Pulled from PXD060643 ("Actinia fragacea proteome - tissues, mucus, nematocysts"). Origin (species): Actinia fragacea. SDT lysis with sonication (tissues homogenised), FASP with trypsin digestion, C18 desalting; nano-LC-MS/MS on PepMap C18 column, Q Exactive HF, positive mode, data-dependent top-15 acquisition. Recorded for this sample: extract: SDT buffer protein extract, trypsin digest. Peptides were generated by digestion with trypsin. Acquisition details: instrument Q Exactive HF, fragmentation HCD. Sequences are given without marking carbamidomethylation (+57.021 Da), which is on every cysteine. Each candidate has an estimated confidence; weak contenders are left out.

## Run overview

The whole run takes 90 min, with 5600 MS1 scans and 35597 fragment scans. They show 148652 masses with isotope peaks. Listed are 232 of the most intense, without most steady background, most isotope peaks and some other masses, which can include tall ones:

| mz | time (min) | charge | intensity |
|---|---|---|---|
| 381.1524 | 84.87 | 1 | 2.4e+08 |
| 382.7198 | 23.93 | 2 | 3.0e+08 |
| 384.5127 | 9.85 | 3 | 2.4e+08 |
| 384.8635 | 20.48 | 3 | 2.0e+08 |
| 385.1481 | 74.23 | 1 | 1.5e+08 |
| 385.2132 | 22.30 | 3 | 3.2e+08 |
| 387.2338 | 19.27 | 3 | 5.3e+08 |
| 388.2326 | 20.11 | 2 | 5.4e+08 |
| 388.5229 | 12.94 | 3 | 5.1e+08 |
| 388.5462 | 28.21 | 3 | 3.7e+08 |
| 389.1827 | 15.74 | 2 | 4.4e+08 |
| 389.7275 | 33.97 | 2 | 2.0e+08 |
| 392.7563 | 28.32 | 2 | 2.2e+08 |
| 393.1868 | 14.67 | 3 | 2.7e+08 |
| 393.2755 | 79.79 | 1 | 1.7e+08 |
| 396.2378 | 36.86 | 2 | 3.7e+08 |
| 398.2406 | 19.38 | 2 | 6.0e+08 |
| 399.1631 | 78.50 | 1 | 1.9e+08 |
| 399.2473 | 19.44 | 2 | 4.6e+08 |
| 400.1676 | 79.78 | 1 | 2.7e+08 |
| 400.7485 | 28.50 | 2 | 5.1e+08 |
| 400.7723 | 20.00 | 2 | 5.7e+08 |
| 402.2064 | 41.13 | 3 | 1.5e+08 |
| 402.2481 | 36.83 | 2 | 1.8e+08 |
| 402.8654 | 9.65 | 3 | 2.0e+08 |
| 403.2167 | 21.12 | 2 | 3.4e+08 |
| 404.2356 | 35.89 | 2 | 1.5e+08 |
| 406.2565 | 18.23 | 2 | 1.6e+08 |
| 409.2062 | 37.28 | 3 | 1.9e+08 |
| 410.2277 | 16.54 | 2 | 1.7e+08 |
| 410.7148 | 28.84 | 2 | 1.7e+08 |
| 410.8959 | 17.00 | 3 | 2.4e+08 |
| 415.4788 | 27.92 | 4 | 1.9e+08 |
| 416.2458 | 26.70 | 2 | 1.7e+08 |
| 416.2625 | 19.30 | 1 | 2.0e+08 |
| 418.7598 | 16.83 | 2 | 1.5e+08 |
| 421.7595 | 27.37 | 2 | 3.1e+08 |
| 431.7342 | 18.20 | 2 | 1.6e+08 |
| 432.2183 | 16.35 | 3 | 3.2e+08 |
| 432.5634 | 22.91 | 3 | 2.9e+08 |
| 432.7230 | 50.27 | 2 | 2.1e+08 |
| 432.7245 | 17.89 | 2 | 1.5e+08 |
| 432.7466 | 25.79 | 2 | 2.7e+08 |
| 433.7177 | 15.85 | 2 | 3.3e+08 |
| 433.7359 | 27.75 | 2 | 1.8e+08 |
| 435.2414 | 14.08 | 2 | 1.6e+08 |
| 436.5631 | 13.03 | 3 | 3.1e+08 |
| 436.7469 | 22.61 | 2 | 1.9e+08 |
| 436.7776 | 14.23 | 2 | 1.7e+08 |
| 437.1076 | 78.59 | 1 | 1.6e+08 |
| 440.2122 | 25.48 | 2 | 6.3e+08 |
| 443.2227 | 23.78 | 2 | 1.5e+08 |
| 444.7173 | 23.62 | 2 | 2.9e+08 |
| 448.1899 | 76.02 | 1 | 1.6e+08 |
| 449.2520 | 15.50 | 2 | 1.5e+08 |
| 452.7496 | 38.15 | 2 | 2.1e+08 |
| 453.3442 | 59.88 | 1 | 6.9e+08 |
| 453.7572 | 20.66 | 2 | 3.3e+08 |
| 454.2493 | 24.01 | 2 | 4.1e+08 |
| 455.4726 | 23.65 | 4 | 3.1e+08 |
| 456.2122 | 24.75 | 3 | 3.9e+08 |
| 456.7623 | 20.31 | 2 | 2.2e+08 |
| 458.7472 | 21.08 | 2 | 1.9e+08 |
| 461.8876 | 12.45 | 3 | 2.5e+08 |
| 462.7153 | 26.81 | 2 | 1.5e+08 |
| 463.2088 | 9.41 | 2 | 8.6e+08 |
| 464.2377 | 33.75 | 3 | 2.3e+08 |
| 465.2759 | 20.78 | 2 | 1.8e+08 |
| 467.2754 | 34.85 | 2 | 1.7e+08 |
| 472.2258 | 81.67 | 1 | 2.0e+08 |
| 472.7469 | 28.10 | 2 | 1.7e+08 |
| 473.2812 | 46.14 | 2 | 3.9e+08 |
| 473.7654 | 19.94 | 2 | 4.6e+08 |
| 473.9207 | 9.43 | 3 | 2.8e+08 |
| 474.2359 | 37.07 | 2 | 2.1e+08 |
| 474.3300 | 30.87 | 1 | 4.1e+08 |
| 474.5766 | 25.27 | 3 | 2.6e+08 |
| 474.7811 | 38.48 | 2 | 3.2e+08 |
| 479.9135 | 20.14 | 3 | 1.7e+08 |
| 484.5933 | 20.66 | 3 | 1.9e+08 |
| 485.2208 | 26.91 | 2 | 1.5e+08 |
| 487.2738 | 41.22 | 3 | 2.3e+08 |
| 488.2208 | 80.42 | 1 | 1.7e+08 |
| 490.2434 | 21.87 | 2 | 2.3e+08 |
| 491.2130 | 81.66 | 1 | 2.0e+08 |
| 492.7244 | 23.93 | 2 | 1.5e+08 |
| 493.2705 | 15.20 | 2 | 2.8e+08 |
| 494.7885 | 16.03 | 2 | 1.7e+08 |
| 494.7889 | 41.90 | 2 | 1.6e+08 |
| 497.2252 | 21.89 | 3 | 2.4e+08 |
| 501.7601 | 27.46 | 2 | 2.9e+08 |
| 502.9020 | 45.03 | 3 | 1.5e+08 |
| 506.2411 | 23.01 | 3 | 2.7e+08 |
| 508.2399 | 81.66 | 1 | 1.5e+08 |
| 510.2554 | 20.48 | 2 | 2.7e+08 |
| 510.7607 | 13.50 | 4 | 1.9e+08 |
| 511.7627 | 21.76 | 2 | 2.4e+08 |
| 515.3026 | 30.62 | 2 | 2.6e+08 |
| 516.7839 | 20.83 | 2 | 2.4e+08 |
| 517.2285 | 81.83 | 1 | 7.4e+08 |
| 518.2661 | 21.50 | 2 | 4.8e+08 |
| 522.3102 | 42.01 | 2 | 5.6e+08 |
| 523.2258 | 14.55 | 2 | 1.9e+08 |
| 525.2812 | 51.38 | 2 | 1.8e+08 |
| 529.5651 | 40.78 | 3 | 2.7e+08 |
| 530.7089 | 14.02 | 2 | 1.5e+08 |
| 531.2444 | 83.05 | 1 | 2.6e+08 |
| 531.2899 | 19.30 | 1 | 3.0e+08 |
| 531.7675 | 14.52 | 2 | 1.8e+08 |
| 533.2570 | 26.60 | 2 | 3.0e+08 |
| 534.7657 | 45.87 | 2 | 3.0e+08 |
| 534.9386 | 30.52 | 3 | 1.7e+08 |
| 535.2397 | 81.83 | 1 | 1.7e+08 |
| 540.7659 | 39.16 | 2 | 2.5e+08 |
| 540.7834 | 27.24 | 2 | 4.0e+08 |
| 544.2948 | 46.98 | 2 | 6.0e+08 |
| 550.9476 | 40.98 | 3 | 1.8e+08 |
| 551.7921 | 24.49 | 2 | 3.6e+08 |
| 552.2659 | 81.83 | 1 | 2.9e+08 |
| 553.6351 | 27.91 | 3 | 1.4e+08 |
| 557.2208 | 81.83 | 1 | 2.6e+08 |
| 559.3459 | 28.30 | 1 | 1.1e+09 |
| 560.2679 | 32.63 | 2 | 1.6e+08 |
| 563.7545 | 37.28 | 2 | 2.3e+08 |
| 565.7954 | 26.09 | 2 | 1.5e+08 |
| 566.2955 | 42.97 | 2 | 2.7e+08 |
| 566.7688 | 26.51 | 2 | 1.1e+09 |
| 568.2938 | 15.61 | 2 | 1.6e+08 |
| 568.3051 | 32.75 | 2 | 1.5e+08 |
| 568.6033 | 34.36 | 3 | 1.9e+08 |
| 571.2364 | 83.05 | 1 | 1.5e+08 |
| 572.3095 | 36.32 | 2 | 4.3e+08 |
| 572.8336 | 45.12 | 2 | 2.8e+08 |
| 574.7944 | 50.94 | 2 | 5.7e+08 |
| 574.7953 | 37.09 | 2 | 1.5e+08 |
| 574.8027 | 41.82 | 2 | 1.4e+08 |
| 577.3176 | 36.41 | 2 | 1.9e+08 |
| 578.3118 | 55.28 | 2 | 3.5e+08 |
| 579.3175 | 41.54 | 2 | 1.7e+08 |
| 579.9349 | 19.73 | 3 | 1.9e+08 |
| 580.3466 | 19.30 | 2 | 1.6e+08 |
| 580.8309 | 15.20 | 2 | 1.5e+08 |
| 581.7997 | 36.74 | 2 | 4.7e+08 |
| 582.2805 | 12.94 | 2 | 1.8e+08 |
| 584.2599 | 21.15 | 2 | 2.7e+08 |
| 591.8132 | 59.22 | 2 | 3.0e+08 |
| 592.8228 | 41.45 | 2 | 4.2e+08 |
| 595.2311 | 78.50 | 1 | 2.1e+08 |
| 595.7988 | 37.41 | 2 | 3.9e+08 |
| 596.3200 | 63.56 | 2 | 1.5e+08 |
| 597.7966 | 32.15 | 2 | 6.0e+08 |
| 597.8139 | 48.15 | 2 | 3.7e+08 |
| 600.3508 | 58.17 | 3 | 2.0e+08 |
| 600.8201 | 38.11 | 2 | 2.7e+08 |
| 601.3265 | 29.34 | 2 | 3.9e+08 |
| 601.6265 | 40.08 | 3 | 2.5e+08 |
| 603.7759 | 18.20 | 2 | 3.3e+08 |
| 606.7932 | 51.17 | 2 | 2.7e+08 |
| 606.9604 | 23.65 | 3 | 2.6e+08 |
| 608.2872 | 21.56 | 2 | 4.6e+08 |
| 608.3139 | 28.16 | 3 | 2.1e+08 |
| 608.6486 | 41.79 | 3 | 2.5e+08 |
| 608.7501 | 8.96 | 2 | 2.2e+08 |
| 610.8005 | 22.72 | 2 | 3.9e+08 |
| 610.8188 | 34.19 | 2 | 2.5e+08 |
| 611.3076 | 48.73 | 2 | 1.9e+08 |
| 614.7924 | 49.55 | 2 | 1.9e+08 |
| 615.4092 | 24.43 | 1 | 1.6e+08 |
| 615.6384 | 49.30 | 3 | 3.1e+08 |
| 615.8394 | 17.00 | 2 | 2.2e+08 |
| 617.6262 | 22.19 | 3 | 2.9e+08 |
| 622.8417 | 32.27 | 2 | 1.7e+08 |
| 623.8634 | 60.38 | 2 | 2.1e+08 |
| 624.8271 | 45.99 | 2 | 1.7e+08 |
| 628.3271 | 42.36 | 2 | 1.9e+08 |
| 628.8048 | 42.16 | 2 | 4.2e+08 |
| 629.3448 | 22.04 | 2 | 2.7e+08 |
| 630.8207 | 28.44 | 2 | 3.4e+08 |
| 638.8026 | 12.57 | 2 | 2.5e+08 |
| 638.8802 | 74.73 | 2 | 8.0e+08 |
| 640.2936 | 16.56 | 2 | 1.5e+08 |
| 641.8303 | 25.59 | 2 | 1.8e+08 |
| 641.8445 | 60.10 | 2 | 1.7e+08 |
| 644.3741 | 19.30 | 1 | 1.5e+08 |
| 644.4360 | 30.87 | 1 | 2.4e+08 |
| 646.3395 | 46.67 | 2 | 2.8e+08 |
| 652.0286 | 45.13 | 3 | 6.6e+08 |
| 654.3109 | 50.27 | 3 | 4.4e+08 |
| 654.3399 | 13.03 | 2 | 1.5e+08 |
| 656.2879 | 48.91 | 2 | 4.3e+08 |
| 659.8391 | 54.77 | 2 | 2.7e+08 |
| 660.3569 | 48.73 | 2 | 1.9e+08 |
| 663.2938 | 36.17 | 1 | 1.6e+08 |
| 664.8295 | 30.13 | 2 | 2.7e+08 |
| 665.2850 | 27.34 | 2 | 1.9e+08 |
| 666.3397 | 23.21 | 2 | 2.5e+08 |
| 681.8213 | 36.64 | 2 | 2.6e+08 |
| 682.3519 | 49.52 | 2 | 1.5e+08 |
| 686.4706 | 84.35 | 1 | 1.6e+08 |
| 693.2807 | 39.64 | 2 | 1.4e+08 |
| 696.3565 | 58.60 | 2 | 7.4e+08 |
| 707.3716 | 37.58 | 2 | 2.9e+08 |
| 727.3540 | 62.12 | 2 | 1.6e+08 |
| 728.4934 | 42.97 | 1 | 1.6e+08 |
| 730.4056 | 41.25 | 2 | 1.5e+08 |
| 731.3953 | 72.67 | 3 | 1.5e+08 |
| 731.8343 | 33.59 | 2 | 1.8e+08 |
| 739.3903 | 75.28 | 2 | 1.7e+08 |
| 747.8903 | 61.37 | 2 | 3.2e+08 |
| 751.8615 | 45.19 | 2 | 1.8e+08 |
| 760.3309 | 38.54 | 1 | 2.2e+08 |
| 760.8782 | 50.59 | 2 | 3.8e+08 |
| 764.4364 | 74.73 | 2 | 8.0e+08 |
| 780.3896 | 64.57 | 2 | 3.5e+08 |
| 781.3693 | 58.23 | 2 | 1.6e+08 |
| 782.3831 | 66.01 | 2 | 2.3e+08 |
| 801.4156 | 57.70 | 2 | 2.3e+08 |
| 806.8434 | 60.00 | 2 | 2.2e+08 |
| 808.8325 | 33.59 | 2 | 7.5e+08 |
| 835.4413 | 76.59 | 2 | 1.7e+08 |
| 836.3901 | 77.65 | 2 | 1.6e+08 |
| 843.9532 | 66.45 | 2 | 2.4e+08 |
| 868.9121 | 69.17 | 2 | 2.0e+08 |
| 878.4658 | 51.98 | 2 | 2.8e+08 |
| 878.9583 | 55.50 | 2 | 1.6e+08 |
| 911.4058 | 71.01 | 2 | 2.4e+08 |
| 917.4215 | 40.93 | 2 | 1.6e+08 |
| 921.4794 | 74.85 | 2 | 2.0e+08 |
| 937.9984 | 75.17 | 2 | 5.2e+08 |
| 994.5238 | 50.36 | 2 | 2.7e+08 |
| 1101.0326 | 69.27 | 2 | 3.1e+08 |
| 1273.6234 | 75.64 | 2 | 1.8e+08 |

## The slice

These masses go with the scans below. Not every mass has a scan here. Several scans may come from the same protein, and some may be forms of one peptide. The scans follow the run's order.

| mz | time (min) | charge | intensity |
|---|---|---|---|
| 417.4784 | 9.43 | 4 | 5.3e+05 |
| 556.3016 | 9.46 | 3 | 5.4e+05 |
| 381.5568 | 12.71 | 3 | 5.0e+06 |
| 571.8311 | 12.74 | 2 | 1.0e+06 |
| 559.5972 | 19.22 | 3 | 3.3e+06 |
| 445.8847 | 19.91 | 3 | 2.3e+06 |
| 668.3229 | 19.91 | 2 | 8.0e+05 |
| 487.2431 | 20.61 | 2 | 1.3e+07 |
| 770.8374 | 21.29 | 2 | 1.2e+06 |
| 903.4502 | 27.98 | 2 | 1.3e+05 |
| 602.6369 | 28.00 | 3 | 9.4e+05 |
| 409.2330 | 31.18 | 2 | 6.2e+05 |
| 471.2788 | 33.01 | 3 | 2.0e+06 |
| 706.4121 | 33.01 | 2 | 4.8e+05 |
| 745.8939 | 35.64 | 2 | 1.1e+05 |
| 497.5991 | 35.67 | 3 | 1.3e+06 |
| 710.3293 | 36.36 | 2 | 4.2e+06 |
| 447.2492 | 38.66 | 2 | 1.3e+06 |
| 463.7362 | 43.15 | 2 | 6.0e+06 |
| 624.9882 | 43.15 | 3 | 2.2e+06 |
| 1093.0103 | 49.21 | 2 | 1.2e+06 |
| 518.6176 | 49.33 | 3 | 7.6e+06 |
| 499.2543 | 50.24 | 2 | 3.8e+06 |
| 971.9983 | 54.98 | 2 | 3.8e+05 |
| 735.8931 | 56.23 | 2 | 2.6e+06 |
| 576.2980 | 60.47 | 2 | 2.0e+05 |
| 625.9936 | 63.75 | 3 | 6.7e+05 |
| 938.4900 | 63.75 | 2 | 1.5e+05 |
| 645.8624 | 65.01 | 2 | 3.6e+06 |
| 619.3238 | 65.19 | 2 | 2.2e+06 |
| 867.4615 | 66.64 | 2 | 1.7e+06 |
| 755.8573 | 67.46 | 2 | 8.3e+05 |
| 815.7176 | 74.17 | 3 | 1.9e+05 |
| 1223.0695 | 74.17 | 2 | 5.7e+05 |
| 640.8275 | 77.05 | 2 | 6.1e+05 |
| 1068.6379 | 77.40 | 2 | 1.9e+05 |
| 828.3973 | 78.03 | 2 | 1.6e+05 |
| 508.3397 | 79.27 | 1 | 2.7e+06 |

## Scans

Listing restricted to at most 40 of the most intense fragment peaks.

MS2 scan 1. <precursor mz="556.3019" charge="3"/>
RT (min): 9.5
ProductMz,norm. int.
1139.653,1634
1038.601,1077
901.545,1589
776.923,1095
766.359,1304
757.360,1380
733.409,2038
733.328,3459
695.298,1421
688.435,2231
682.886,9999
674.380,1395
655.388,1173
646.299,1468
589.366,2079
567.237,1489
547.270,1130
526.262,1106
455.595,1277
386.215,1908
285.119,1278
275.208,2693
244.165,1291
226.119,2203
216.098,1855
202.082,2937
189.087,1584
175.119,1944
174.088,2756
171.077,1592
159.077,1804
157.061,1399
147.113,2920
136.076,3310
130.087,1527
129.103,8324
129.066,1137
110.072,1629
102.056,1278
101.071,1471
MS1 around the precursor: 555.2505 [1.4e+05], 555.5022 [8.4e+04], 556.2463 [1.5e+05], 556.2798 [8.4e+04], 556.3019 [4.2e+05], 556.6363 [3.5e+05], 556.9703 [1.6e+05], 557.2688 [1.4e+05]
Ranked matches:
  NSTPQTHNVVNTVKK | 99%
Annotation:
y1: 147.113
y2: 275.208
y5: 589.366
y6: 688.435
y8: 901.545
y9: 1038.601
y10: 1139.653
y12++: 682.886
y12+++: 455.595
y13++: 733.409
y14++: 776.923
b2: 202.082
y1-H2O: 129.103
y1-NH3: 130.087
b3-H2O: 285.119
a2: 174.088
int(ST-H2O): 171.077
int(ST): 189.087
int(NT): 216.098
int(PQ): 226.119
immonium Q: 101.071
immonium H: 110.072

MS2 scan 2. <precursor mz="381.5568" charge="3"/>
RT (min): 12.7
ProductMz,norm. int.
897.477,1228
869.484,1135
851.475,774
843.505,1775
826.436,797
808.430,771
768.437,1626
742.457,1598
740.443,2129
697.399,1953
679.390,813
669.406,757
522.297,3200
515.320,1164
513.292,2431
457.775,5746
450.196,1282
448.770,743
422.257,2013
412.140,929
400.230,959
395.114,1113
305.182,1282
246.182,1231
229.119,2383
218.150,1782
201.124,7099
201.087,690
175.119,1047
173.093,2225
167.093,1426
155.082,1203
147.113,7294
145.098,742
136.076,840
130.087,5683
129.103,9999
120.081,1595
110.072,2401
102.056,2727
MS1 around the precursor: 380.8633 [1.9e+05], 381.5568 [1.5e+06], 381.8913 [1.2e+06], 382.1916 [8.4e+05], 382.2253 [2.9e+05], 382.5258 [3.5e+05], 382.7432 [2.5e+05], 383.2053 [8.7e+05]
Ranked matches:
  VEATARPLSAK | 99%
Annotation:
y1: 147.113
y2: 218.150
y3: 305.182
y5: 515.320
y7: 742.457
y8: 843.505
y8++: 422.257
y9++: 457.775
y10++: 522.297
b2: 229.119
y1-H2O: 129.103
y1-NH3: 130.087
y9-H2O++: 448.770
y10-H2O++: 513.292
a2: 201.124
int(AT-CO): 145.098
int(AT-H2O): 155.082
int(AT): 173.093
int(EA): 201.087
int(ATAR): 400.230
immonium E: 102.056

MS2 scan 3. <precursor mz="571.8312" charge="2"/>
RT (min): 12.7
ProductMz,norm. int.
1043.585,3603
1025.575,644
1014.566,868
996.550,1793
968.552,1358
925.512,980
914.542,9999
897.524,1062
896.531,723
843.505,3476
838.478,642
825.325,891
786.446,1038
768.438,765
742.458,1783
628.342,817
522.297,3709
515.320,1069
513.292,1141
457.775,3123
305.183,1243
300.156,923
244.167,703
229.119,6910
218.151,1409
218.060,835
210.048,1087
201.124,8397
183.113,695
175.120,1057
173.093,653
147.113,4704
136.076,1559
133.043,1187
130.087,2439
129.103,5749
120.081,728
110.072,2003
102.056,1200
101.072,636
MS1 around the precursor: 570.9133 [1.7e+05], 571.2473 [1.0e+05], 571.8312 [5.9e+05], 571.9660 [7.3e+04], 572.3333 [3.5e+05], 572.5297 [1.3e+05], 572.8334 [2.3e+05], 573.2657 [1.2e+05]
The same neutral mass as scan 2, at another charge and at about the same time. The peaks in common include that scan's y1, y2, y3, y5, y7, y8, y9++ and y10++.
Ranked matches:
  VEATARPLSAK | 99%
Annotation:
y1: 147.113
y2: 218.151
y3: 305.183
y5: 515.320
y7: 742.458
y8: 843.505
y9: 914.542
y9++: 457.775
y10: 1043.585
y10++: 522.297
b2: 229.119
b3: 300.156
b6: 628.342
b8: 838.478
b9: 925.512
b10: 996.550
y1-H2O: 129.103
y1-NH3: 130.087
y9-H2O: 896.531
y9-NH3: 897.524
y10-H2O: 1025.575
y10-H2O++: 513.292
a2: 201.124
a10: 968.552
int(AT): 173.093
immonium E: 102.056

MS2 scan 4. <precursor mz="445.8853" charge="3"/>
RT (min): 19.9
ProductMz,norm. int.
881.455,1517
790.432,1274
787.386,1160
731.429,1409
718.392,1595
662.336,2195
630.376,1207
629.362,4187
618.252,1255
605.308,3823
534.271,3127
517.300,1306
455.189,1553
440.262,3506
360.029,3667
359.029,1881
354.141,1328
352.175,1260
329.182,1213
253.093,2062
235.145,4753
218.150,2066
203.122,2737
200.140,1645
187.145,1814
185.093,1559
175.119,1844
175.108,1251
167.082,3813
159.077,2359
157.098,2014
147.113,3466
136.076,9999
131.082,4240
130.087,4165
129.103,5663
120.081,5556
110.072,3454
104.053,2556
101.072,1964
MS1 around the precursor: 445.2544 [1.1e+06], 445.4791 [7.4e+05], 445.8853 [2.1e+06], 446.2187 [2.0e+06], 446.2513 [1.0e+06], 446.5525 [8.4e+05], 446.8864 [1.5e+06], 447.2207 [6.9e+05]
Ranked matches:
  TTDHYLAGMQAK | 99%
Annotation:
y1: 147.113
y2: 218.150
y5: 534.271
y6: 605.308
y7: 718.392
y8: 881.455
b4: 455.189
b5: 618.252
y1-H2O: 129.103
y1-NH3: 130.087
y2-H2O: 200.140
y3-NH3: 329.182
b2-H2O: 185.093
a2: 175.108
int(TDH): 354.141
immonium Q: 101.072
immonium M: 104.053
immonium H: 110.072
immonium Y: 136.076

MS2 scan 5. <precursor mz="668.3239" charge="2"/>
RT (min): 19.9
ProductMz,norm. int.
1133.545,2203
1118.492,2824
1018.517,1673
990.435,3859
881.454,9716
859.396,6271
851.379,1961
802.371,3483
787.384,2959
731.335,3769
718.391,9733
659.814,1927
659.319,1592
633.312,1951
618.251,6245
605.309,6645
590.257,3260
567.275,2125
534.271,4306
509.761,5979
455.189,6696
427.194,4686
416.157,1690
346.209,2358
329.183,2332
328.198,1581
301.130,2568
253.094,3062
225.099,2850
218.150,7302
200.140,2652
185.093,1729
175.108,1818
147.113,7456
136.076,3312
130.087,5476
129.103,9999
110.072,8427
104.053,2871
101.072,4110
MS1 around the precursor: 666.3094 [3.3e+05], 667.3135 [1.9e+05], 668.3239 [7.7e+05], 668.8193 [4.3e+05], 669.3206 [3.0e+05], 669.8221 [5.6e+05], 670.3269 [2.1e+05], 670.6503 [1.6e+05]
The same neutral mass as scan 4, in a different charge state and at about the same time. Shared peaks include that scan's b4, b5, y1, y2, y5, y6, y7 and y8.
Ranked matches:
  TTDHYLAGMQAK | 99%
Annotation:
y1: 147.113
y2: 218.150
y3: 346.209
y5: 534.271
y6: 605.309
y7: 718.391
y8: 881.454
y9: 1018.517
y9++: 509.761
y10: 1133.545
y10++: 567.275
b4: 455.189
b5: 618.251
b6: 731.335
b7: 802.371
b8: 859.396
b9: 990.435
b10: 1118.492
y1-H2O: 129.103
y1-NH3: 130.087
y2-H2O: 200.140
y3-H2O: 328.198
y3-NH3: 329.183
b2-H2O: 185.093
a2: 175.108
a4: 427.194
a5: 590.257
p-H2O++: 659.319
p-NH3++: 659.814
int(DH-CO): 225.099
int(DH): 253.094
int(HY): 301.130
int(DHY): 416.157
immonium Q: 101.072
immonium M: 104.053
immonium H: 110.072
immonium Y: 136.076

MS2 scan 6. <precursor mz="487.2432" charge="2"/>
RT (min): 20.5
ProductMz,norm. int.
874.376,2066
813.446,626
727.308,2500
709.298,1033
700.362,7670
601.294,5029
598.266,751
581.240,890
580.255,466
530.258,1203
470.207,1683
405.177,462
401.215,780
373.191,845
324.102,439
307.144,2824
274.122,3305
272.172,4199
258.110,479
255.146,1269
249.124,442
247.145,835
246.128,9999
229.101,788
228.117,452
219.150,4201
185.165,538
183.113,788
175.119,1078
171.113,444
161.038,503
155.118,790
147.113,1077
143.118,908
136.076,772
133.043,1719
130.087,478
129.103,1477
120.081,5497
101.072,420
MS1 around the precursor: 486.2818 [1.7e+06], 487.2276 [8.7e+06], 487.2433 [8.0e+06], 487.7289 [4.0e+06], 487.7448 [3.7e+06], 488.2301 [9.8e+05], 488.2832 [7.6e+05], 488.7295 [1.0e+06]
Ranked matches: unassigned

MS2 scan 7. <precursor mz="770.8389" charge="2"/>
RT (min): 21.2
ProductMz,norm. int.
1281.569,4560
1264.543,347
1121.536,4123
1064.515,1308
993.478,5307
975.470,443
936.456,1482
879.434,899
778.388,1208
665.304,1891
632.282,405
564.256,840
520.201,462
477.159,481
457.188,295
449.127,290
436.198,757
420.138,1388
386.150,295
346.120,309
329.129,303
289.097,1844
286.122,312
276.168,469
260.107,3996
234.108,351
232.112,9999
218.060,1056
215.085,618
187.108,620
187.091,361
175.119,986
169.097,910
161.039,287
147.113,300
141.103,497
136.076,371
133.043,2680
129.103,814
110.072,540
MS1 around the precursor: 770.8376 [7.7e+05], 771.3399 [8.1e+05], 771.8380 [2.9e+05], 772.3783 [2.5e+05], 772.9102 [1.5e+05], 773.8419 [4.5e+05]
Ranked matches:
  CVCGAGGTLTQCTR | 99%
Annotation:
y1: 175.119
y2: 276.168
y3: 436.198
y4: 564.256
y5: 665.304
y6: 778.388
y7: 879.434
y8: 936.456
y9: 993.478
y10: 1064.515
y11: 1121.536
y12: 1281.569
b2: 260.107
b3: 420.138
b4: 477.159
y9-H2O: 975.470
y12-NH3: 1264.543
y12-H2O++: 632.282
a1: 133.043
a2: 232.112
int(CG): 218.060
int(QC): 289.097
int(CGAG): 346.120

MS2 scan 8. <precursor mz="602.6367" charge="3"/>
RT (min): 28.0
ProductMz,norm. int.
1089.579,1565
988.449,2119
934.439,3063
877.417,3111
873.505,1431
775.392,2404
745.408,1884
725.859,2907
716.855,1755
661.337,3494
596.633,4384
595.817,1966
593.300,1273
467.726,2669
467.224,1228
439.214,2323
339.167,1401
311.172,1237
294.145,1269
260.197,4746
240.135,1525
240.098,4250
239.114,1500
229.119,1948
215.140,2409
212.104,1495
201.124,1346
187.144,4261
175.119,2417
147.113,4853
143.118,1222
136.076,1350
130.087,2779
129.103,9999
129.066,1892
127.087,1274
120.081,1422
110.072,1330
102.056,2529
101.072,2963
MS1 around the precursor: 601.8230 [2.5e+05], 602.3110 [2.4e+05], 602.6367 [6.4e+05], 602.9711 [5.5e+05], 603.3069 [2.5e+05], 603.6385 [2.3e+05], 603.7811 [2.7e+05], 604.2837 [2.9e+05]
Ranked matches:
  QQVEMTSEKEVQELK | 99%
Annotation:
y1: 147.113
y2: 260.197
y6: 745.408
y7: 873.505
y9: 1089.579
y10++: 595.817
y11++: 661.337
y12++: 725.859
y13++: 775.392
y1-H2O: 129.103
y1-NH3: 130.087
y12-H2O++: 716.855
b2-H2O: 239.114
b2-NH3: 240.098
b3-NH3: 339.167
b4-H2O: 467.224
a1: 101.072
p-H2O+++: 596.633
int(VE-CO): 201.124
int(VE): 229.119
immonium E: 102.056

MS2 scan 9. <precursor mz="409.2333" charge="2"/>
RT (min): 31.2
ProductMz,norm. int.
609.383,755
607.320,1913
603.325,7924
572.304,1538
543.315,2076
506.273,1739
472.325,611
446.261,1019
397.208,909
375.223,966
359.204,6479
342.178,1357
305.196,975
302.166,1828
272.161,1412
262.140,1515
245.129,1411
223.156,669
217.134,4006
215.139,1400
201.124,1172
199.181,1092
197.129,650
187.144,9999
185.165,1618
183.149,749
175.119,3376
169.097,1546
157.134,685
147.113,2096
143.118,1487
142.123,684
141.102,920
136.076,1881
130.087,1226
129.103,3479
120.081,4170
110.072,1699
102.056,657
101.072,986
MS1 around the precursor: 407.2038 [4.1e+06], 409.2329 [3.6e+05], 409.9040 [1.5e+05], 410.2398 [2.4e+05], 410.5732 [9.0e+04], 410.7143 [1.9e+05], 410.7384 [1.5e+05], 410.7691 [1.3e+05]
Ranked matches:
  TIPFPSR | 60%
Annotation:
y1: 175.119
y3: 359.204
y4: 506.273
y5: 603.325
y5++: 302.166
b2: 215.139
y3-NH3: 342.178
b2-H2O: 197.129
a2: 187.144
int(PF-CO): 217.134
int(PF): 245.129
immonium F: 120.081

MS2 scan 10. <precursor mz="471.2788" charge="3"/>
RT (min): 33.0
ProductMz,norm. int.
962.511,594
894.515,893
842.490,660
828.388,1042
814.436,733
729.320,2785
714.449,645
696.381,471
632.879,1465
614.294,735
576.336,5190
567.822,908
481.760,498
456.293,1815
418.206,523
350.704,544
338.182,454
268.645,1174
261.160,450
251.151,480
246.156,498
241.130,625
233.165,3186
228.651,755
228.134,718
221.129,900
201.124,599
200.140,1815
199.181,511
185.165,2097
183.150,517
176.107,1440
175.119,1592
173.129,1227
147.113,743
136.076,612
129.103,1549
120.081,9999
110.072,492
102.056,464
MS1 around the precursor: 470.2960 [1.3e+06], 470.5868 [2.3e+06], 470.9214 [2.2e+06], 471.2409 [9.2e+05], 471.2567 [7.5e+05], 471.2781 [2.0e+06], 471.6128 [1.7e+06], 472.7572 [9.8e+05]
Ranked matches:
  FITRPINNPIAR | 99%
Annotation:
y1: 175.119
y2: 246.156
y4: 456.293
y4++: 228.651
y8: 894.515
y10++: 576.336
y11++: 632.879
b2: 261.160
b7: 842.490
y10-NH3++: 567.822
a2: 233.165
int(IN-CO): 200.140
int(IN): 228.134
immonium F: 120.081

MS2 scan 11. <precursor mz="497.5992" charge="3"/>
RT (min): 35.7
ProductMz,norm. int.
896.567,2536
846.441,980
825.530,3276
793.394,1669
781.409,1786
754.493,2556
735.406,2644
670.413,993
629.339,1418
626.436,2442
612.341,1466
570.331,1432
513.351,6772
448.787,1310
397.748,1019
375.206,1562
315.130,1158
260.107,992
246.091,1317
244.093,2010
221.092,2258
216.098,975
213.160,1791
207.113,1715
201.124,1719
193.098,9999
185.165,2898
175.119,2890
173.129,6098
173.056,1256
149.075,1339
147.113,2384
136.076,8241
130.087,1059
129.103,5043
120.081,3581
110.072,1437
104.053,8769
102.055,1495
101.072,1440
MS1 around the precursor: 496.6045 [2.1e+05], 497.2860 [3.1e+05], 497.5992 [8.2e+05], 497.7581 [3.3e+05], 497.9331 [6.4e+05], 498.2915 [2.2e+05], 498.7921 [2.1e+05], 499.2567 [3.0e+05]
Ranked matches:
  GYMNEAAQLPIKR | 99%
Annotation:
y1: 175.119
y4: 513.351
y5: 626.436
y6: 754.493
y7: 825.530
y8: 896.567
y8++: 448.787
y10++: 570.331
b2: 221.092
a2: 193.098
int(NE-CO): 216.098
int(NE): 244.093
int(MN): 246.091
int(NEA): 315.130
immonium Q: 101.072
immonium E: 102.055
immonium M: 104.053
immonium Y: 136.076

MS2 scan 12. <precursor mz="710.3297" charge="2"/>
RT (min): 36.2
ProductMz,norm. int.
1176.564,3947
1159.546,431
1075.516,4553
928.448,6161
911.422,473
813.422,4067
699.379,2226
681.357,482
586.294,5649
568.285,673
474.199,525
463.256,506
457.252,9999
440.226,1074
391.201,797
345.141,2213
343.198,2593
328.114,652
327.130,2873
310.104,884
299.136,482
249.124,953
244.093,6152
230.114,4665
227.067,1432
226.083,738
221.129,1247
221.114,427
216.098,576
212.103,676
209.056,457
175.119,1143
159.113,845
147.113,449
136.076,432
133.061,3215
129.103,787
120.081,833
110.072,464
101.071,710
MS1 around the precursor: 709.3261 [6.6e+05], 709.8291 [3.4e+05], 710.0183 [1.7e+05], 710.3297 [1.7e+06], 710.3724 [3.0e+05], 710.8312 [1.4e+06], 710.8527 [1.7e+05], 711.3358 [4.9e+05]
Ranked matches:
  DQTFDNIEPNAR | 99%
Annotation:
y1: 175.119
y4: 457.252
y5: 586.294
y6: 699.379
y7: 813.422
y8: 928.448
y9: 1075.516
y10: 1176.564
b2: 244.093
b3: 345.141
y4-NH3: 440.226
y5-H2O: 568.285
y8-NH3: 911.422
y10-NH3: 1159.546
b2-H2O: 226.083
b2-NH3: 227.067
b3-H2O: 327.130
b3-NH3: 328.114
b4-H2O: 474.199
a2: 216.098
int(PN): 212.103
int(TF-CO): 221.129
int(QT): 230.114
int(TF): 249.124
immonium Q: 101.071
immonium F: 120.081

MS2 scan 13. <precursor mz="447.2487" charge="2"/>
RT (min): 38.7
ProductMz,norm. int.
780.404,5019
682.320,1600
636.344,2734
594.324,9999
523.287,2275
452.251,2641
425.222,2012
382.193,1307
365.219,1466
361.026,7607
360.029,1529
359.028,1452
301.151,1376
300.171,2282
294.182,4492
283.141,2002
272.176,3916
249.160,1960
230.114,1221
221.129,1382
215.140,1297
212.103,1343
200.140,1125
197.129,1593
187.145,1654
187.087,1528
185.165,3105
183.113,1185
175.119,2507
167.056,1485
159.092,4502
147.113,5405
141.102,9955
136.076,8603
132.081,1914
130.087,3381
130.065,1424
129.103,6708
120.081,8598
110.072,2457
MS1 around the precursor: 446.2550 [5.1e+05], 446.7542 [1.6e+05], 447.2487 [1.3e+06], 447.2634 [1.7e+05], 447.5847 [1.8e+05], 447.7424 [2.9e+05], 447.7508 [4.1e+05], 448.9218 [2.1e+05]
Ranked matches:
  IWAASAFK | 99%
Annotation:
y1: 147.113
y2: 294.182
y3: 365.219
y4: 452.251
y5: 523.287
y6: 594.324
y7: 780.404
b2: 300.171
y1-H2O: 129.103
y1-NH3: 130.087
y7-NH3++: 382.193
a2: 272.176
int(AAS-H2O): 212.103
int(AAS): 230.114
int(AASA): 301.151
immonium F: 120.081
immonium W: 159.092

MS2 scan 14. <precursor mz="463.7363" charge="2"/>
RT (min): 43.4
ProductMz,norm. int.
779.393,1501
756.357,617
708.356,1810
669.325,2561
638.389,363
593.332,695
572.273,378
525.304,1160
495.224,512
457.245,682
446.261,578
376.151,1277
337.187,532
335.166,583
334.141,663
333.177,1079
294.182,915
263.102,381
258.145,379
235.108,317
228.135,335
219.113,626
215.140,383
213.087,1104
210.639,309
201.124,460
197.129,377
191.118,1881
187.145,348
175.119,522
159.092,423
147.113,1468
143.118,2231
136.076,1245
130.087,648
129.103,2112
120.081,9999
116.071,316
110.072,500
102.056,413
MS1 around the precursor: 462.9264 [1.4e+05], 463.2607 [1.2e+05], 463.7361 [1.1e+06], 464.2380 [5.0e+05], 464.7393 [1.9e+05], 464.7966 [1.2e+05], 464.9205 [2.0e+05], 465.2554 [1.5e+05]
Ranked matches:
  FADFLGEK | 99%
Annotation:
y1: 147.113
y3: 333.177
y4: 446.261
y5: 593.332
y6: 708.356
y7: 779.393
b2: 219.113
b3: 334.141
y1-H2O: 129.103
y1-NH3: 130.087
y2-H2O: 258.145
a2: 191.118
int(DF-CO): 235.108
int(DF): 263.102
immonium E: 102.056
immonium F: 120.081

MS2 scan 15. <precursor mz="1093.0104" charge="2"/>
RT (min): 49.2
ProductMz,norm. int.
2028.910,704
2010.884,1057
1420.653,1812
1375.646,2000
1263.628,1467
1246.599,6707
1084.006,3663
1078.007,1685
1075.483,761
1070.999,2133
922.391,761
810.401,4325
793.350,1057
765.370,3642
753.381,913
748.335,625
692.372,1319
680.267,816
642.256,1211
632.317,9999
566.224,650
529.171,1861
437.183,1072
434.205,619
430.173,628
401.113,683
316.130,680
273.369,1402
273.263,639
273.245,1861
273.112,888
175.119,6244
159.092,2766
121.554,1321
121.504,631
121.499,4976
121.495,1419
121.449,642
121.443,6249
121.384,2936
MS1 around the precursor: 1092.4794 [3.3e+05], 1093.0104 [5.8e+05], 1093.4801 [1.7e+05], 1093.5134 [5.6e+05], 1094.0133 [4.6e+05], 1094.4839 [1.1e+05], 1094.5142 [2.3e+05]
Ranked matches: unassigned

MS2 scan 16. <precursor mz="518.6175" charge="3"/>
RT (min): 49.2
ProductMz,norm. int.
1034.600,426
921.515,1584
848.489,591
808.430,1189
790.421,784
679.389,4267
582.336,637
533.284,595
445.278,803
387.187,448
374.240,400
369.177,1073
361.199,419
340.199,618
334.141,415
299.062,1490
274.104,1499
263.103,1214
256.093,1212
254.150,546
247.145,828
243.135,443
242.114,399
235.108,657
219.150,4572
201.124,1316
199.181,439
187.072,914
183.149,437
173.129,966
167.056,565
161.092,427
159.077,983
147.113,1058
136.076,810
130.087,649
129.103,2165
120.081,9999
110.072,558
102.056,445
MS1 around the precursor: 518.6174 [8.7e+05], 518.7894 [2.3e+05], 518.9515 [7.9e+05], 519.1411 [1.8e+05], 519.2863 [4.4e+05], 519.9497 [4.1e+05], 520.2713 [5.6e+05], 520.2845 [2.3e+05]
Ranked matches:
  VFDASLLEPHANLK | 99%
Annotation:
y1: 147.113
y3: 374.240
y4: 445.278
y5: 582.336
y6: 679.389
y6++: 340.199
y7: 808.430
y8: 921.515
y9: 1034.600
b2: 247.145
y1-H2O: 129.103
y1-NH3: 130.087
y7-H2O: 790.421
a2: 219.150
int(AS): 159.077
int(SL-CO): 173.129
int(DA): 187.072
int(SL): 201.124
int(FD-CO): 235.108
int(LE): 243.135
int(DAS-H2O): 256.093
int(FD): 263.103
int(DAS): 274.104
int(FDA): 334.141
int(DASL): 387.187
int(PHANL): 533.284
immonium E: 102.056
immonium H: 110.072
immonium F: 120.081

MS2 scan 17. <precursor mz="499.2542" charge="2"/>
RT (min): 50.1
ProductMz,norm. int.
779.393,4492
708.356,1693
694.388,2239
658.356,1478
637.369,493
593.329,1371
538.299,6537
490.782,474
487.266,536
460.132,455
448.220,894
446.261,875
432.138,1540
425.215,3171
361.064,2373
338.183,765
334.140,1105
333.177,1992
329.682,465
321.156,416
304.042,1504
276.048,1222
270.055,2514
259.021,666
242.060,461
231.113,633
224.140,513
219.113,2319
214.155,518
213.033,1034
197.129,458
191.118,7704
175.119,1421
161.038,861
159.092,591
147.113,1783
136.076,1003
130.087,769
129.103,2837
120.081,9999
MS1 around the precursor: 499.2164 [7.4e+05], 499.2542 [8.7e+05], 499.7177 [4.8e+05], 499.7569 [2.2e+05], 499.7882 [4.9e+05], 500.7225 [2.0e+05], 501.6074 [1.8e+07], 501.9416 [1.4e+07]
Relative to scan 14, this peptide measures about 71.04 Da heavier. Recurring here: scan 14's y1, y3, y4, y5, y6 and y7.
Ranked matches:
  AFADFLGEK | 99%
Annotation:
y1: 147.113
y3: 333.177
y4: 446.261
y5: 593.329
y6: 708.356
y7: 779.393
b2: 219.113
y1-H2O: 129.103
y1-NH3: 130.087
a2: 191.118
int(FAD): 334.140
immonium F: 120.081

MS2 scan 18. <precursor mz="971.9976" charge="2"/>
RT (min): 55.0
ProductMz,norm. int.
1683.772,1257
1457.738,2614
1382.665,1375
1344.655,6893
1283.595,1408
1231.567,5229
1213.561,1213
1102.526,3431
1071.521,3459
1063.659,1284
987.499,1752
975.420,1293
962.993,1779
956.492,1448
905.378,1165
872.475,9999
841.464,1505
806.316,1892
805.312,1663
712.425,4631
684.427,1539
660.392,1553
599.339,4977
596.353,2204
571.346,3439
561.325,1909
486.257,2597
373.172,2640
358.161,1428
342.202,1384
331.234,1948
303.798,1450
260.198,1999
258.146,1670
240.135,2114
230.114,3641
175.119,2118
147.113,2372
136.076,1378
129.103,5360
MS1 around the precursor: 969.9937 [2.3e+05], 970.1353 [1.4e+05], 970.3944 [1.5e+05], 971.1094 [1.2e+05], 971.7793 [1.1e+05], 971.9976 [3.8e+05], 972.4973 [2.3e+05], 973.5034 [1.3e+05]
Ranked matches:
  KEDLLIEDDPDVTEALK | 99%
Annotation:
y1: 147.113
y2: 260.198
y3: 331.234
y5: 561.325
y6: 660.392
y8: 872.475
y9: 987.499
y10: 1102.526
y11: 1231.567
y12: 1344.655
y13: 1457.738
b2: 258.146
b3: 373.172
b4: 486.257
b5: 599.339
b6: 712.425
b7: 841.464
b8: 956.492
b9: 1071.521
b11: 1283.595
b12: 1382.665
y1-H2O: 129.103
y11-H2O: 1213.561
b2-H2O: 240.135
a5: 571.346
a6: 684.427
p-H2O++: 962.993
int(DLL): 342.202
int(EDL): 358.161

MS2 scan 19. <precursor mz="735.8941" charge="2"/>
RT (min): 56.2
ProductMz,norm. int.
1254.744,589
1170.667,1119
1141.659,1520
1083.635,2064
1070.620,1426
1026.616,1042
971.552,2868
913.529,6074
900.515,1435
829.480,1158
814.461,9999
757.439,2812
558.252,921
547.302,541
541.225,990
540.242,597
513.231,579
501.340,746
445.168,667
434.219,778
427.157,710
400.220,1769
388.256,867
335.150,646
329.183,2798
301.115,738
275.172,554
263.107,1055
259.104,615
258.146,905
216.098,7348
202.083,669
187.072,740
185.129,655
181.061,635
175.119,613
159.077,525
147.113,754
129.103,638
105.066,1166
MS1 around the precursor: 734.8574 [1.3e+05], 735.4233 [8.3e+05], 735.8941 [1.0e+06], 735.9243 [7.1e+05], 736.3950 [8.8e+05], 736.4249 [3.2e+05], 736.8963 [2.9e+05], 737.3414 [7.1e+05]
Ranked matches:
  DANSGLVGPIIVCR | 99%
Annotation:
y1: 175.119
y2: 335.150
y3: 434.219
y4: 547.302
y6: 757.439
y7: 814.461
y8: 913.529
y9: 1026.616
y10: 1083.635
y11: 1170.667
b2: 187.072
b3: 301.115
b5: 445.168
b6: 558.252
b5-H2O: 427.157
b6-H2O: 540.242
b6-NH3: 541.225
a2: 159.077
int(NS): 202.083
int(SGL): 258.146
int(NSG): 259.104
Likely interfering peptide: SQIAVAAAQELLQK [z=2] - y1 147.113, b2 216.098, y2 275.172, b3 329.183, y3 388.256, b4 400.220, y4 501.340, y7 829.480, y8 900.515, y9 971.552, y10 1070.620, y11 1141.659, y12 1254.744

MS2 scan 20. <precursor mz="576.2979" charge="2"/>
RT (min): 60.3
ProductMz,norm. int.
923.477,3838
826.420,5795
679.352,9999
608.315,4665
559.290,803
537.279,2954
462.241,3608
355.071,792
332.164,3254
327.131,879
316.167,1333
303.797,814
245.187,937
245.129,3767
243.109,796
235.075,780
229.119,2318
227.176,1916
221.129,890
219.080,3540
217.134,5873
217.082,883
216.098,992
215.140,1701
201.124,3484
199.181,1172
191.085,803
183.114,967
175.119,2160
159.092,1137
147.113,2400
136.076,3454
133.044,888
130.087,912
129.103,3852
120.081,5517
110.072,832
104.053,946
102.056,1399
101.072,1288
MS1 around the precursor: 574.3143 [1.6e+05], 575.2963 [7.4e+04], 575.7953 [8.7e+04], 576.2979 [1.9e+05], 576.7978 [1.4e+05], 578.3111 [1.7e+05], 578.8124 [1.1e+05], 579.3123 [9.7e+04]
Ranked matches:
  LDPFAAFSQR | 99%
Annotation:
y1: 175.119
y4: 537.279
y5: 608.315
y6: 679.352
y7: 826.420
y8: 923.477
y8++: 462.241
b2: 229.119
a2: 201.124
int(SQ): 216.098
int(PF-CO): 217.134
int(PF): 245.129
int(PFA): 316.167
immonium Q: 101.072
immonium F: 120.081

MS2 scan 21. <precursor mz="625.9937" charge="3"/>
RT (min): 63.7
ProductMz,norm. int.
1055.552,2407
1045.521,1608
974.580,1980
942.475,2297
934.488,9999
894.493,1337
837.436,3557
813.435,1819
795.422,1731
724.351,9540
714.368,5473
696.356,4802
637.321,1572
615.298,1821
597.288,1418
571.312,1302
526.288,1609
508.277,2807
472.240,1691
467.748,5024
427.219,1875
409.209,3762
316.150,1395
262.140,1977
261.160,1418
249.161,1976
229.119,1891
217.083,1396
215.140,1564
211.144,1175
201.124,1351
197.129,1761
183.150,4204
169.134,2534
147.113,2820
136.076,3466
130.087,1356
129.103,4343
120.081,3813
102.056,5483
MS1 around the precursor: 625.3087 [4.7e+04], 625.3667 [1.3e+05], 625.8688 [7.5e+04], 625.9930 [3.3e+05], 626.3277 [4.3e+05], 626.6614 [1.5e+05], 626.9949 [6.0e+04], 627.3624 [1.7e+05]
Ranked matches:
  ELKN[+0.9840]EVVEPLSEVFDK | 95%
Annotation:
y1: 147.113
y2: 262.140
y3: 409.209
y4: 508.277
y5: 637.321
y6: 724.351
y7: 837.436
y8: 934.488
y8++: 467.748
b5: 615.298
b6: 714.368
b7: 813.435
b8: 942.475
y1-H2O: 129.103
y1-NH3: 130.087
y9-H2O: 1045.521
b5-H2O: 597.288
b6-H2O: 696.356
b7-H2O: 795.422
a1: 102.056
a2: 215.140
int(PL-CO): 183.150
int(LS): 201.124
int(PL): 211.144
int(SE): 217.083
int(EV): 229.119
int(SEV): 316.150
int(EPLS): 427.219
int(KN[+0.9840]EV): 472.240
int(PLSEV): 526.288
immonium F: 120.081

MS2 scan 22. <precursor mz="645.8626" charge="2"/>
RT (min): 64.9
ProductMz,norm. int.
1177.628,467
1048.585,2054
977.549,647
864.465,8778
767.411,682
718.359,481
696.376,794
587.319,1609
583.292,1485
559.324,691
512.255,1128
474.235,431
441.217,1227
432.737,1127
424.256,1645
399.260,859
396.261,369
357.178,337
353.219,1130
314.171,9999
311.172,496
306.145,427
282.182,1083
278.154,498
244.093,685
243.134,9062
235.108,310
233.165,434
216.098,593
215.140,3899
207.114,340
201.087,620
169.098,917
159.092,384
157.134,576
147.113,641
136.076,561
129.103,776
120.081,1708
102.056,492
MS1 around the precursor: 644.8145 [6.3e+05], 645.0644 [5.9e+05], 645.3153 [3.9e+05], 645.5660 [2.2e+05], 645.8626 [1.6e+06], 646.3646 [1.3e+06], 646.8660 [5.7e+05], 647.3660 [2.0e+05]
Ranked matches:
  IEALPAIAAYMK | 99%
Annotation:
y1: 147.113
y2: 278.154
y3: 441.217
y4: 512.255
y5: 583.292
y6: 696.376
y7: 767.411
y8: 864.465
y8++: 432.737
y9: 977.549
y10: 1048.585
y11: 1177.628
b2: 243.134
b3: 314.171
y1-H2O: 129.103
a2: 215.140
int(PA): 169.098
int(EA): 201.087
int(AY-CO): 207.114
int(AY): 235.108
int(ALP): 282.182
int(AAY): 306.145
int(ALPA): 353.219
int(PAIAA): 424.256
int(PAIAAY): 587.319
immonium E: 102.056
immonium Y: 136.076

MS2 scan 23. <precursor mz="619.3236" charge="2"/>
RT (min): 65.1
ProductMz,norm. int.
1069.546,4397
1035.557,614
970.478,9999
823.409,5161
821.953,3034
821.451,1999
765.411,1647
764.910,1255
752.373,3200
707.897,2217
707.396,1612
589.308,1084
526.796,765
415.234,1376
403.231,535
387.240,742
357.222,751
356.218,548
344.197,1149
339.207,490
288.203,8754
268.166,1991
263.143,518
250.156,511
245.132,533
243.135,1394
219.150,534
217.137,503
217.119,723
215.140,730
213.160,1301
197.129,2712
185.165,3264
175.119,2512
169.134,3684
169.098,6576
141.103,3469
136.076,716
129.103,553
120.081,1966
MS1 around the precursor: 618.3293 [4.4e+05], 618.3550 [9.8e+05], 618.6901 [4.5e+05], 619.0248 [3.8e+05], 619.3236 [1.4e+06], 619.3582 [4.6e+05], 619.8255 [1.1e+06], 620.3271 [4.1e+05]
Ranked matches:
  APVFAYWDIR | 99%
Annotation:
y1: 175.119
y2: 288.203
y3: 403.231
y4: 589.308
y5: 752.373
y6: 823.409
y7: 970.478
y8: 1069.546
b2: 169.098
b3: 268.166
b4: 415.234
b3-H2O: 250.156
a2: 141.103
a4: 387.240
int(PV-CO): 169.134
int(PV): 197.129
int(PVF): 344.197
immonium F: 120.081
immonium Y: 136.076

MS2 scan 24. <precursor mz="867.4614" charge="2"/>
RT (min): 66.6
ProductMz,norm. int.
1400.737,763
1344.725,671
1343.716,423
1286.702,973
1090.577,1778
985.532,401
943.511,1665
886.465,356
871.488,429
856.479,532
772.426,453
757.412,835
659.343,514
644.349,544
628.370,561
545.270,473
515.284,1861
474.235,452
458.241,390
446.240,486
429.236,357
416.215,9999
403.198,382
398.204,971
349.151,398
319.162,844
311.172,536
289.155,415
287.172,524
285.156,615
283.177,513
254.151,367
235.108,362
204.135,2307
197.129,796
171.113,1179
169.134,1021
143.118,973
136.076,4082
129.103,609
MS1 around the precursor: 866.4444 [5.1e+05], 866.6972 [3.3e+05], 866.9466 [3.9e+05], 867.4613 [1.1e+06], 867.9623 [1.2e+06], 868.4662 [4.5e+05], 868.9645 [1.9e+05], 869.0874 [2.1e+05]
Ranked matches: unknown

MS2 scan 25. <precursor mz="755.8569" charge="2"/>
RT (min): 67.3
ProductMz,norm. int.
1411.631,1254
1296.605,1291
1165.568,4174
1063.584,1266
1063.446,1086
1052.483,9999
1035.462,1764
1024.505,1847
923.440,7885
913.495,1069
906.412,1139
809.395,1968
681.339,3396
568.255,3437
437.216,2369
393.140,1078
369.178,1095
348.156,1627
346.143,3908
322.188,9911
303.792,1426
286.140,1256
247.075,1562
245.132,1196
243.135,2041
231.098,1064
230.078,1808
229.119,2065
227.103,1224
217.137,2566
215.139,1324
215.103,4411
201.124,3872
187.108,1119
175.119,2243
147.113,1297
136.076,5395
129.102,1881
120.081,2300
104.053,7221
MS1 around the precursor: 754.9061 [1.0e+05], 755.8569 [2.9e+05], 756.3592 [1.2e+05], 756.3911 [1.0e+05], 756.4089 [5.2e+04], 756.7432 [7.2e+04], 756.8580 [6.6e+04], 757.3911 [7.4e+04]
Ranked matches:
  VDMLENQLMDFR | 99%
Annotation:
y1: 175.119
y2: 322.188
y3: 437.216
y4: 568.255
y5: 681.339
y6: 809.395
y7: 923.440
y8: 1052.483
y9: 1165.568
y10: 1296.605
y11: 1411.631
b2: 215.103
b3: 346.143
y7-NH3: 906.412
y8-NH3: 1035.462
a2: 187.108
int(LE-CO): 215.139
int(ML-CO): 217.137
int(LE): 243.135
int(ML): 245.132
int(DM): 247.075
immonium M: 104.053
immonium F: 120.081

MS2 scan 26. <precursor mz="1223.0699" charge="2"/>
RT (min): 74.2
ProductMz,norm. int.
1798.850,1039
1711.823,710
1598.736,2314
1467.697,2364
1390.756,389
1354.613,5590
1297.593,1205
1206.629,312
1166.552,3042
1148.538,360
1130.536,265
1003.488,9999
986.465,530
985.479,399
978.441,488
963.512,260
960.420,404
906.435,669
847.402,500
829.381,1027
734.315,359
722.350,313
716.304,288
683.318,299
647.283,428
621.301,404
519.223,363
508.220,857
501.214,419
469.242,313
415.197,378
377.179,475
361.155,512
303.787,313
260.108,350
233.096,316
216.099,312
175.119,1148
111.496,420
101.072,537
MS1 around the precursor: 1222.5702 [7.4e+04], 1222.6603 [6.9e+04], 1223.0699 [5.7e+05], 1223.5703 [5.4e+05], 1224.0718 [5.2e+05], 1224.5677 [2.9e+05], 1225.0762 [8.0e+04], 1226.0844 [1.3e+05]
Ranked matches:
  TMQSAQSLMLGMYPPSTIMSDR | 99%
Annotation:
y1: 175.119
y3: 377.179
y4: 508.220
y5: 621.301
y6: 722.350
y8: 906.435
y9: 1003.488
y10: 1166.552
y11: 1297.593
y12: 1354.613
y13: 1467.697
y14: 1598.736
y15: 1711.823
y16: 1798.850
b2: 233.096
b3: 361.155
b5: 519.223
b6: 647.283
b7: 734.315
b8: 847.402
b9: 978.441
b11: 1148.538
y9-H2O: 985.479
y9-NH3: 986.465
b5-H2O: 501.214
b7-H2O: 716.304
b8-H2O: 829.381
b9-H2O: 960.420
b11-H2O: 1130.536
int(QS): 216.099
int(MQ): 260.108
int(QSAQ): 415.197
immonium Q: 101.072

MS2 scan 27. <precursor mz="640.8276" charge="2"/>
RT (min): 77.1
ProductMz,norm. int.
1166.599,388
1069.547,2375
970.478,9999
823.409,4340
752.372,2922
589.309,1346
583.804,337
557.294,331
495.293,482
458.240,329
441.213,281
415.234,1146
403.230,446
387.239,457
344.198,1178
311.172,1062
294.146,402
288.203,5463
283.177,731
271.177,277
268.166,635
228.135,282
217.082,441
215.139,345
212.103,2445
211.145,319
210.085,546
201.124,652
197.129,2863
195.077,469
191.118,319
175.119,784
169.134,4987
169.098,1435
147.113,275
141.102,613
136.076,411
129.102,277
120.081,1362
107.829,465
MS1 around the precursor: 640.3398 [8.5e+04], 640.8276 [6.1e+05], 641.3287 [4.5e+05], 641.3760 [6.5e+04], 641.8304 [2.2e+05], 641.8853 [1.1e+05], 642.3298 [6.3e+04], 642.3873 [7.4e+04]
Relative to scan 23, this peptide measures about 43.01 Da heavier. Recurring here: that scan's y1, y2, y3, y4, y5, y6, y7 and y8. Shifted by that mass: that scan's b2 to 212.103, b3 to 311.172, b4 to 458.240.
Ranked matches:
  [+43.0058]-APVFAYWDIR | 75%
Annotation:
y1: 175.119
y2: 288.203
y3: 403.230
y4: 589.309
y5: 752.372
y6: 823.409
y7: 970.478
y8: 1069.547
y9: 1166.599
y9++: 583.804
b2: 212.103
b3: 311.172
b4: 458.240
y2-NH3: 271.177
a3: 283.177
int(PV-CO): 169.134
int(PV): 197.129
int(PVF): 344.198
int(PVFA): 415.234
immonium F: 120.081
immonium Y: 136.076

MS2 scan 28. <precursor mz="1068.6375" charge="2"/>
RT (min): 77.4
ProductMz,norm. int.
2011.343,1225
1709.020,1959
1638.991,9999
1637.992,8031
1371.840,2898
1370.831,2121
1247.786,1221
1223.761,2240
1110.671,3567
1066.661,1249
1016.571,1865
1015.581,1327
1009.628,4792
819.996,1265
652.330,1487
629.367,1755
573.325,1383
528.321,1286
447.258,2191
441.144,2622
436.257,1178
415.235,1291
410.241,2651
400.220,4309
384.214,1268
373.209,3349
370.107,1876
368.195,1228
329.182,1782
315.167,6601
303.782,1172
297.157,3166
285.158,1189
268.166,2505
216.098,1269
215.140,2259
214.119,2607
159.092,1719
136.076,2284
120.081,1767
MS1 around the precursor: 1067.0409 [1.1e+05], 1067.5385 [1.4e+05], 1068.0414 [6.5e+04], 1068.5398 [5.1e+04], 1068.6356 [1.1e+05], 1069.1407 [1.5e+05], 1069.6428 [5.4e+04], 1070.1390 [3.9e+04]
Ranked matches:
  VNTIAPGLFLTPLLLSLPEK | 99%
Annotation:
y3: 373.209
y5: 573.325
y9: 1009.628
y10: 1110.671
y11: 1223.761
y12: 1370.831
y15: 1637.992
y16: 1709.020
b2: 214.119
b3: 315.167
b3-H2O: 297.157
b4-H2O: 410.241
int(TI): 215.140
int(NT): 216.098
int(PGL): 268.166
int(NTI): 329.182
int(NTIA): 400.220
int(PGLF): 415.235
int(PGLFL): 528.321
int(PGLFLT): 629.367
immonium F: 120.081
y12 iso1: 1371.840
y15 iso1: 1638.991

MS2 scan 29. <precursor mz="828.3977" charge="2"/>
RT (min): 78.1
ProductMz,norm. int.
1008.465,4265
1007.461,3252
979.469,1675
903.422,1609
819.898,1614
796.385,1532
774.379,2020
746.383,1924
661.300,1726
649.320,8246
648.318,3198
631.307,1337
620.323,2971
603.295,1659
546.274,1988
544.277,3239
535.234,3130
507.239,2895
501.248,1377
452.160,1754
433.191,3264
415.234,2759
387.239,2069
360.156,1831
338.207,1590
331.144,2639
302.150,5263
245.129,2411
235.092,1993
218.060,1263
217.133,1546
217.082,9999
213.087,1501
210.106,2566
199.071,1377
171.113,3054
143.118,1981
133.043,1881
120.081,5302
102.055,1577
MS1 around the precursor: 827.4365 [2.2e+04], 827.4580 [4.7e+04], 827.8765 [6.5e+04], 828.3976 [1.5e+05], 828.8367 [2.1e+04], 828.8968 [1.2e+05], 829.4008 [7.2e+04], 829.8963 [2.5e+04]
Ranked matches:
  LGFCGLPDFPFGLES | 90%
Annotation:
y2: 235.092
y6: 649.320
y7: 796.385
y9: 1008.465
b2: 171.113
b5: 535.234
b6: 648.318
b9: 1007.461
y2-H2O: 217.082
y6-H2O: 631.307
a2: 143.118
a5: 507.239
a6: 620.323
a9: 979.469
int(PD): 213.087
int(FP-CO): 217.133
int(CG): 218.060
int(FP): 245.129
int(PFG): 302.150
int(CGL): 331.144
int(PDF): 360.156
int(PFGL): 415.234
int(PFGLE): 544.277
int(PDFPFG): 661.300
immonium E: 102.055
immonium F: 120.081
immonium C(cam): 133.043

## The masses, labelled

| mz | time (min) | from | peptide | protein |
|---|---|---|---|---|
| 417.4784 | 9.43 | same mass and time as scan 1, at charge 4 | NSTPQTHNVVNTVKK | Pyruvate dehydrogenase E1 component subunit beta (A0A6P8IP33) |
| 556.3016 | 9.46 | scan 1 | NSTPQTHNVVNTVKK | Pyruvate dehydrogenase E1 component subunit beta (A0A6P8IP33) |
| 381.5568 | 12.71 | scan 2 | VEATARPLSAK | Microtubule-associated protein futsch-like isoform X1 (A0A6P8HHH8) |
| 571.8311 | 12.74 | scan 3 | VEATARPLSAK | Microtubule-associated protein futsch-like isoform X1 (A0A6P8HHH8) |
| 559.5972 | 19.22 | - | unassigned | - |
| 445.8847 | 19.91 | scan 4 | TTDHYLAGMQAK | Hephaestin-like protein isoform X1 (A0A6P8J5W3) |
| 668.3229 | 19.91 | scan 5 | TTDHYLAGMQAK | Hephaestin-like protein isoform X1 (A0A6P8J5W3) |
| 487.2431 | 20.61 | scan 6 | unassigned | - |
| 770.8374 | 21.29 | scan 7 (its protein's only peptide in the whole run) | CVCGAGGTLTQCTR | Uncharacterized protein LOC116301420 (A0A6P8IHN5) (rests on one peptide) |
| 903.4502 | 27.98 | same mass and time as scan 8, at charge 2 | QQVEMTSEKEVQELK | Betaine--homocysteine S-methyltransferase 1-like isoform X1 (A0A6P8I1E8) |
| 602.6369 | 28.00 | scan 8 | QQVEMTSEKEVQELK | Betaine--homocysteine S-methyltransferase 1-like isoform X1 (A0A6P8I1E8) |
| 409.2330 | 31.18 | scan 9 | TIPFPSR (uncertain) | 3-hydroxyacyl-CoA dehydrogenase type-2 (A0A6P8ISE0), if the peptide is right |
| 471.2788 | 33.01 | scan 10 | FITRPINNPIAR | glutathione transferase (A0A6P8J063) |
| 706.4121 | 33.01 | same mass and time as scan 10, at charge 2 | FITRPINNPIAR | glutathione transferase (A0A6P8J063) |
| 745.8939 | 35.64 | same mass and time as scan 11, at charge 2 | GYMNEAAQLPIKR | beta-N-acetylhexosaminidase (A0A6P8HLC8) |
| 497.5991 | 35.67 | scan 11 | GYMNEAAQLPIKR | beta-N-acetylhexosaminidase (A0A6P8HLC8) |
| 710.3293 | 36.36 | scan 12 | DQTFDNIEPNAR | Counting factor 60-like (A0A6P8I8L1) |
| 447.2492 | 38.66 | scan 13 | IWAASAFK | beta-N-acetylhexosaminidase (A0A6P8HLC8) |
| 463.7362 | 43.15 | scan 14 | FADFLGEK | a variant or close relative of glutathione transferase (A0A6P8J063) |
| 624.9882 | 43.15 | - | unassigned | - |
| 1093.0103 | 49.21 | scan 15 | unassigned | - |
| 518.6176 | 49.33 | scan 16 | VFDASLLEPHANLK | glutathione transferase (A0A6P8J063) |
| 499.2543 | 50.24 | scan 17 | AFADFLGEK | a variant or close relative of glutathione transferase (A0A6P8J063) |
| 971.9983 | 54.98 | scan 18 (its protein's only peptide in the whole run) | KEDLLIEDDPDVTEALK | Cytochrome b-c1 complex subunit 7 (A0A6P8HJP9) (rests on one peptide) |
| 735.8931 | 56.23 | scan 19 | DANSGLVGPIIVCR | Hephaestin-like protein isoform X1 (A0A6P8J5W3) |
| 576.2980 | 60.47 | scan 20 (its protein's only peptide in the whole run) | LDPFAAFSQR | Protein CASP (A0A6P8I008) (rests on one peptide) |
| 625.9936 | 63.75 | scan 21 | ELKN[+0.9840]EVVEPLSEVFDK | beta-N-acetylhexosaminidase (A0A6P8HLC8) |
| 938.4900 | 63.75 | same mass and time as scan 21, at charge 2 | ELKN[+0.9840]EVVEPLSEVFDK | beta-N-acetylhexosaminidase (A0A6P8HLC8) |
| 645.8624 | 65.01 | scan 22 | IEALPAIAAYMK | glutathione transferase (A0A6P8J063) |
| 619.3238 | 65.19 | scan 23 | APVFAYWDIR | glutathione transferase (A0A6P8J063) |
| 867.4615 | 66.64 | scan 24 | unassigned | - |
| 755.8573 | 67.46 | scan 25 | VDMLENQLMDFR | glutathione transferase (A0A6P8J063) |
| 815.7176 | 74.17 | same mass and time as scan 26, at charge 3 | TMQSAQSLMLGMYPPSTIMSDR | Counting factor 60-like (A0A6P8I8L1) |
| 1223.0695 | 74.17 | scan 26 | TMQSAQSLMLGMYPPSTIMSDR | Counting factor 60-like (A0A6P8I8L1) |
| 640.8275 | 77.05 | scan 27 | [+43.0058]-APVFAYWDIR (uncertain) | glutathione transferase (A0A6P8J063), if the peptide is right |
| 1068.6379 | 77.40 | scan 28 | VNTIAPGLFLTPLLLSLPEK | 3-hydroxyacyl-CoA dehydrogenase type-2 (A0A6P8ISE0) |
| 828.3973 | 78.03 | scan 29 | LGFCGLPDFPFGLES | Betaine--homocysteine S-methyltransferase 1-like isoform X1 (A0A6P8I1E8) |
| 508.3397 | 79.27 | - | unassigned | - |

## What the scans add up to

- Scans 4, 5 and 19: 2 peptides of Hephaestin-like protein isoform X1 (LOC116308768, A0A6P8J5W3, Actinia tenebrosa). These scans cover residues 713-724 and 914-927 of its 1123 residues.
- Scans 8 and 29: 2 peptides of Betaine--homocysteine S-methyltransferase 1-like isoform X1 (LOC116297504, A0A6P8I1E8, Actinia tenebrosa). These scans cover residues 256-270 and 382-396 of its 408 residues.
- Scans 10, 14, 16, 17, 22, 23 and 25: 7 peptides of glutathione transferase (LOC116306869, A0A6P8J063, Actinia tenebrosa) or of its close relatives. Scan 27 may belong here too.
- Scans 11, 13 and 21: 3 peptides of beta-N-acetylhexosaminidase (LOC116293853, A0A6P8HLC8, Actinia tenebrosa). These scans cover residues 335-342, 415-427 and 514-529 of its 562 residues.
- Scans 12 and 26: 2 peptides of Counting factor 60-like (LOC116299823, A0A6P8I8L1, Actinia tenebrosa). These scans cover residues 165-186 and 196-207 of its 448 residues.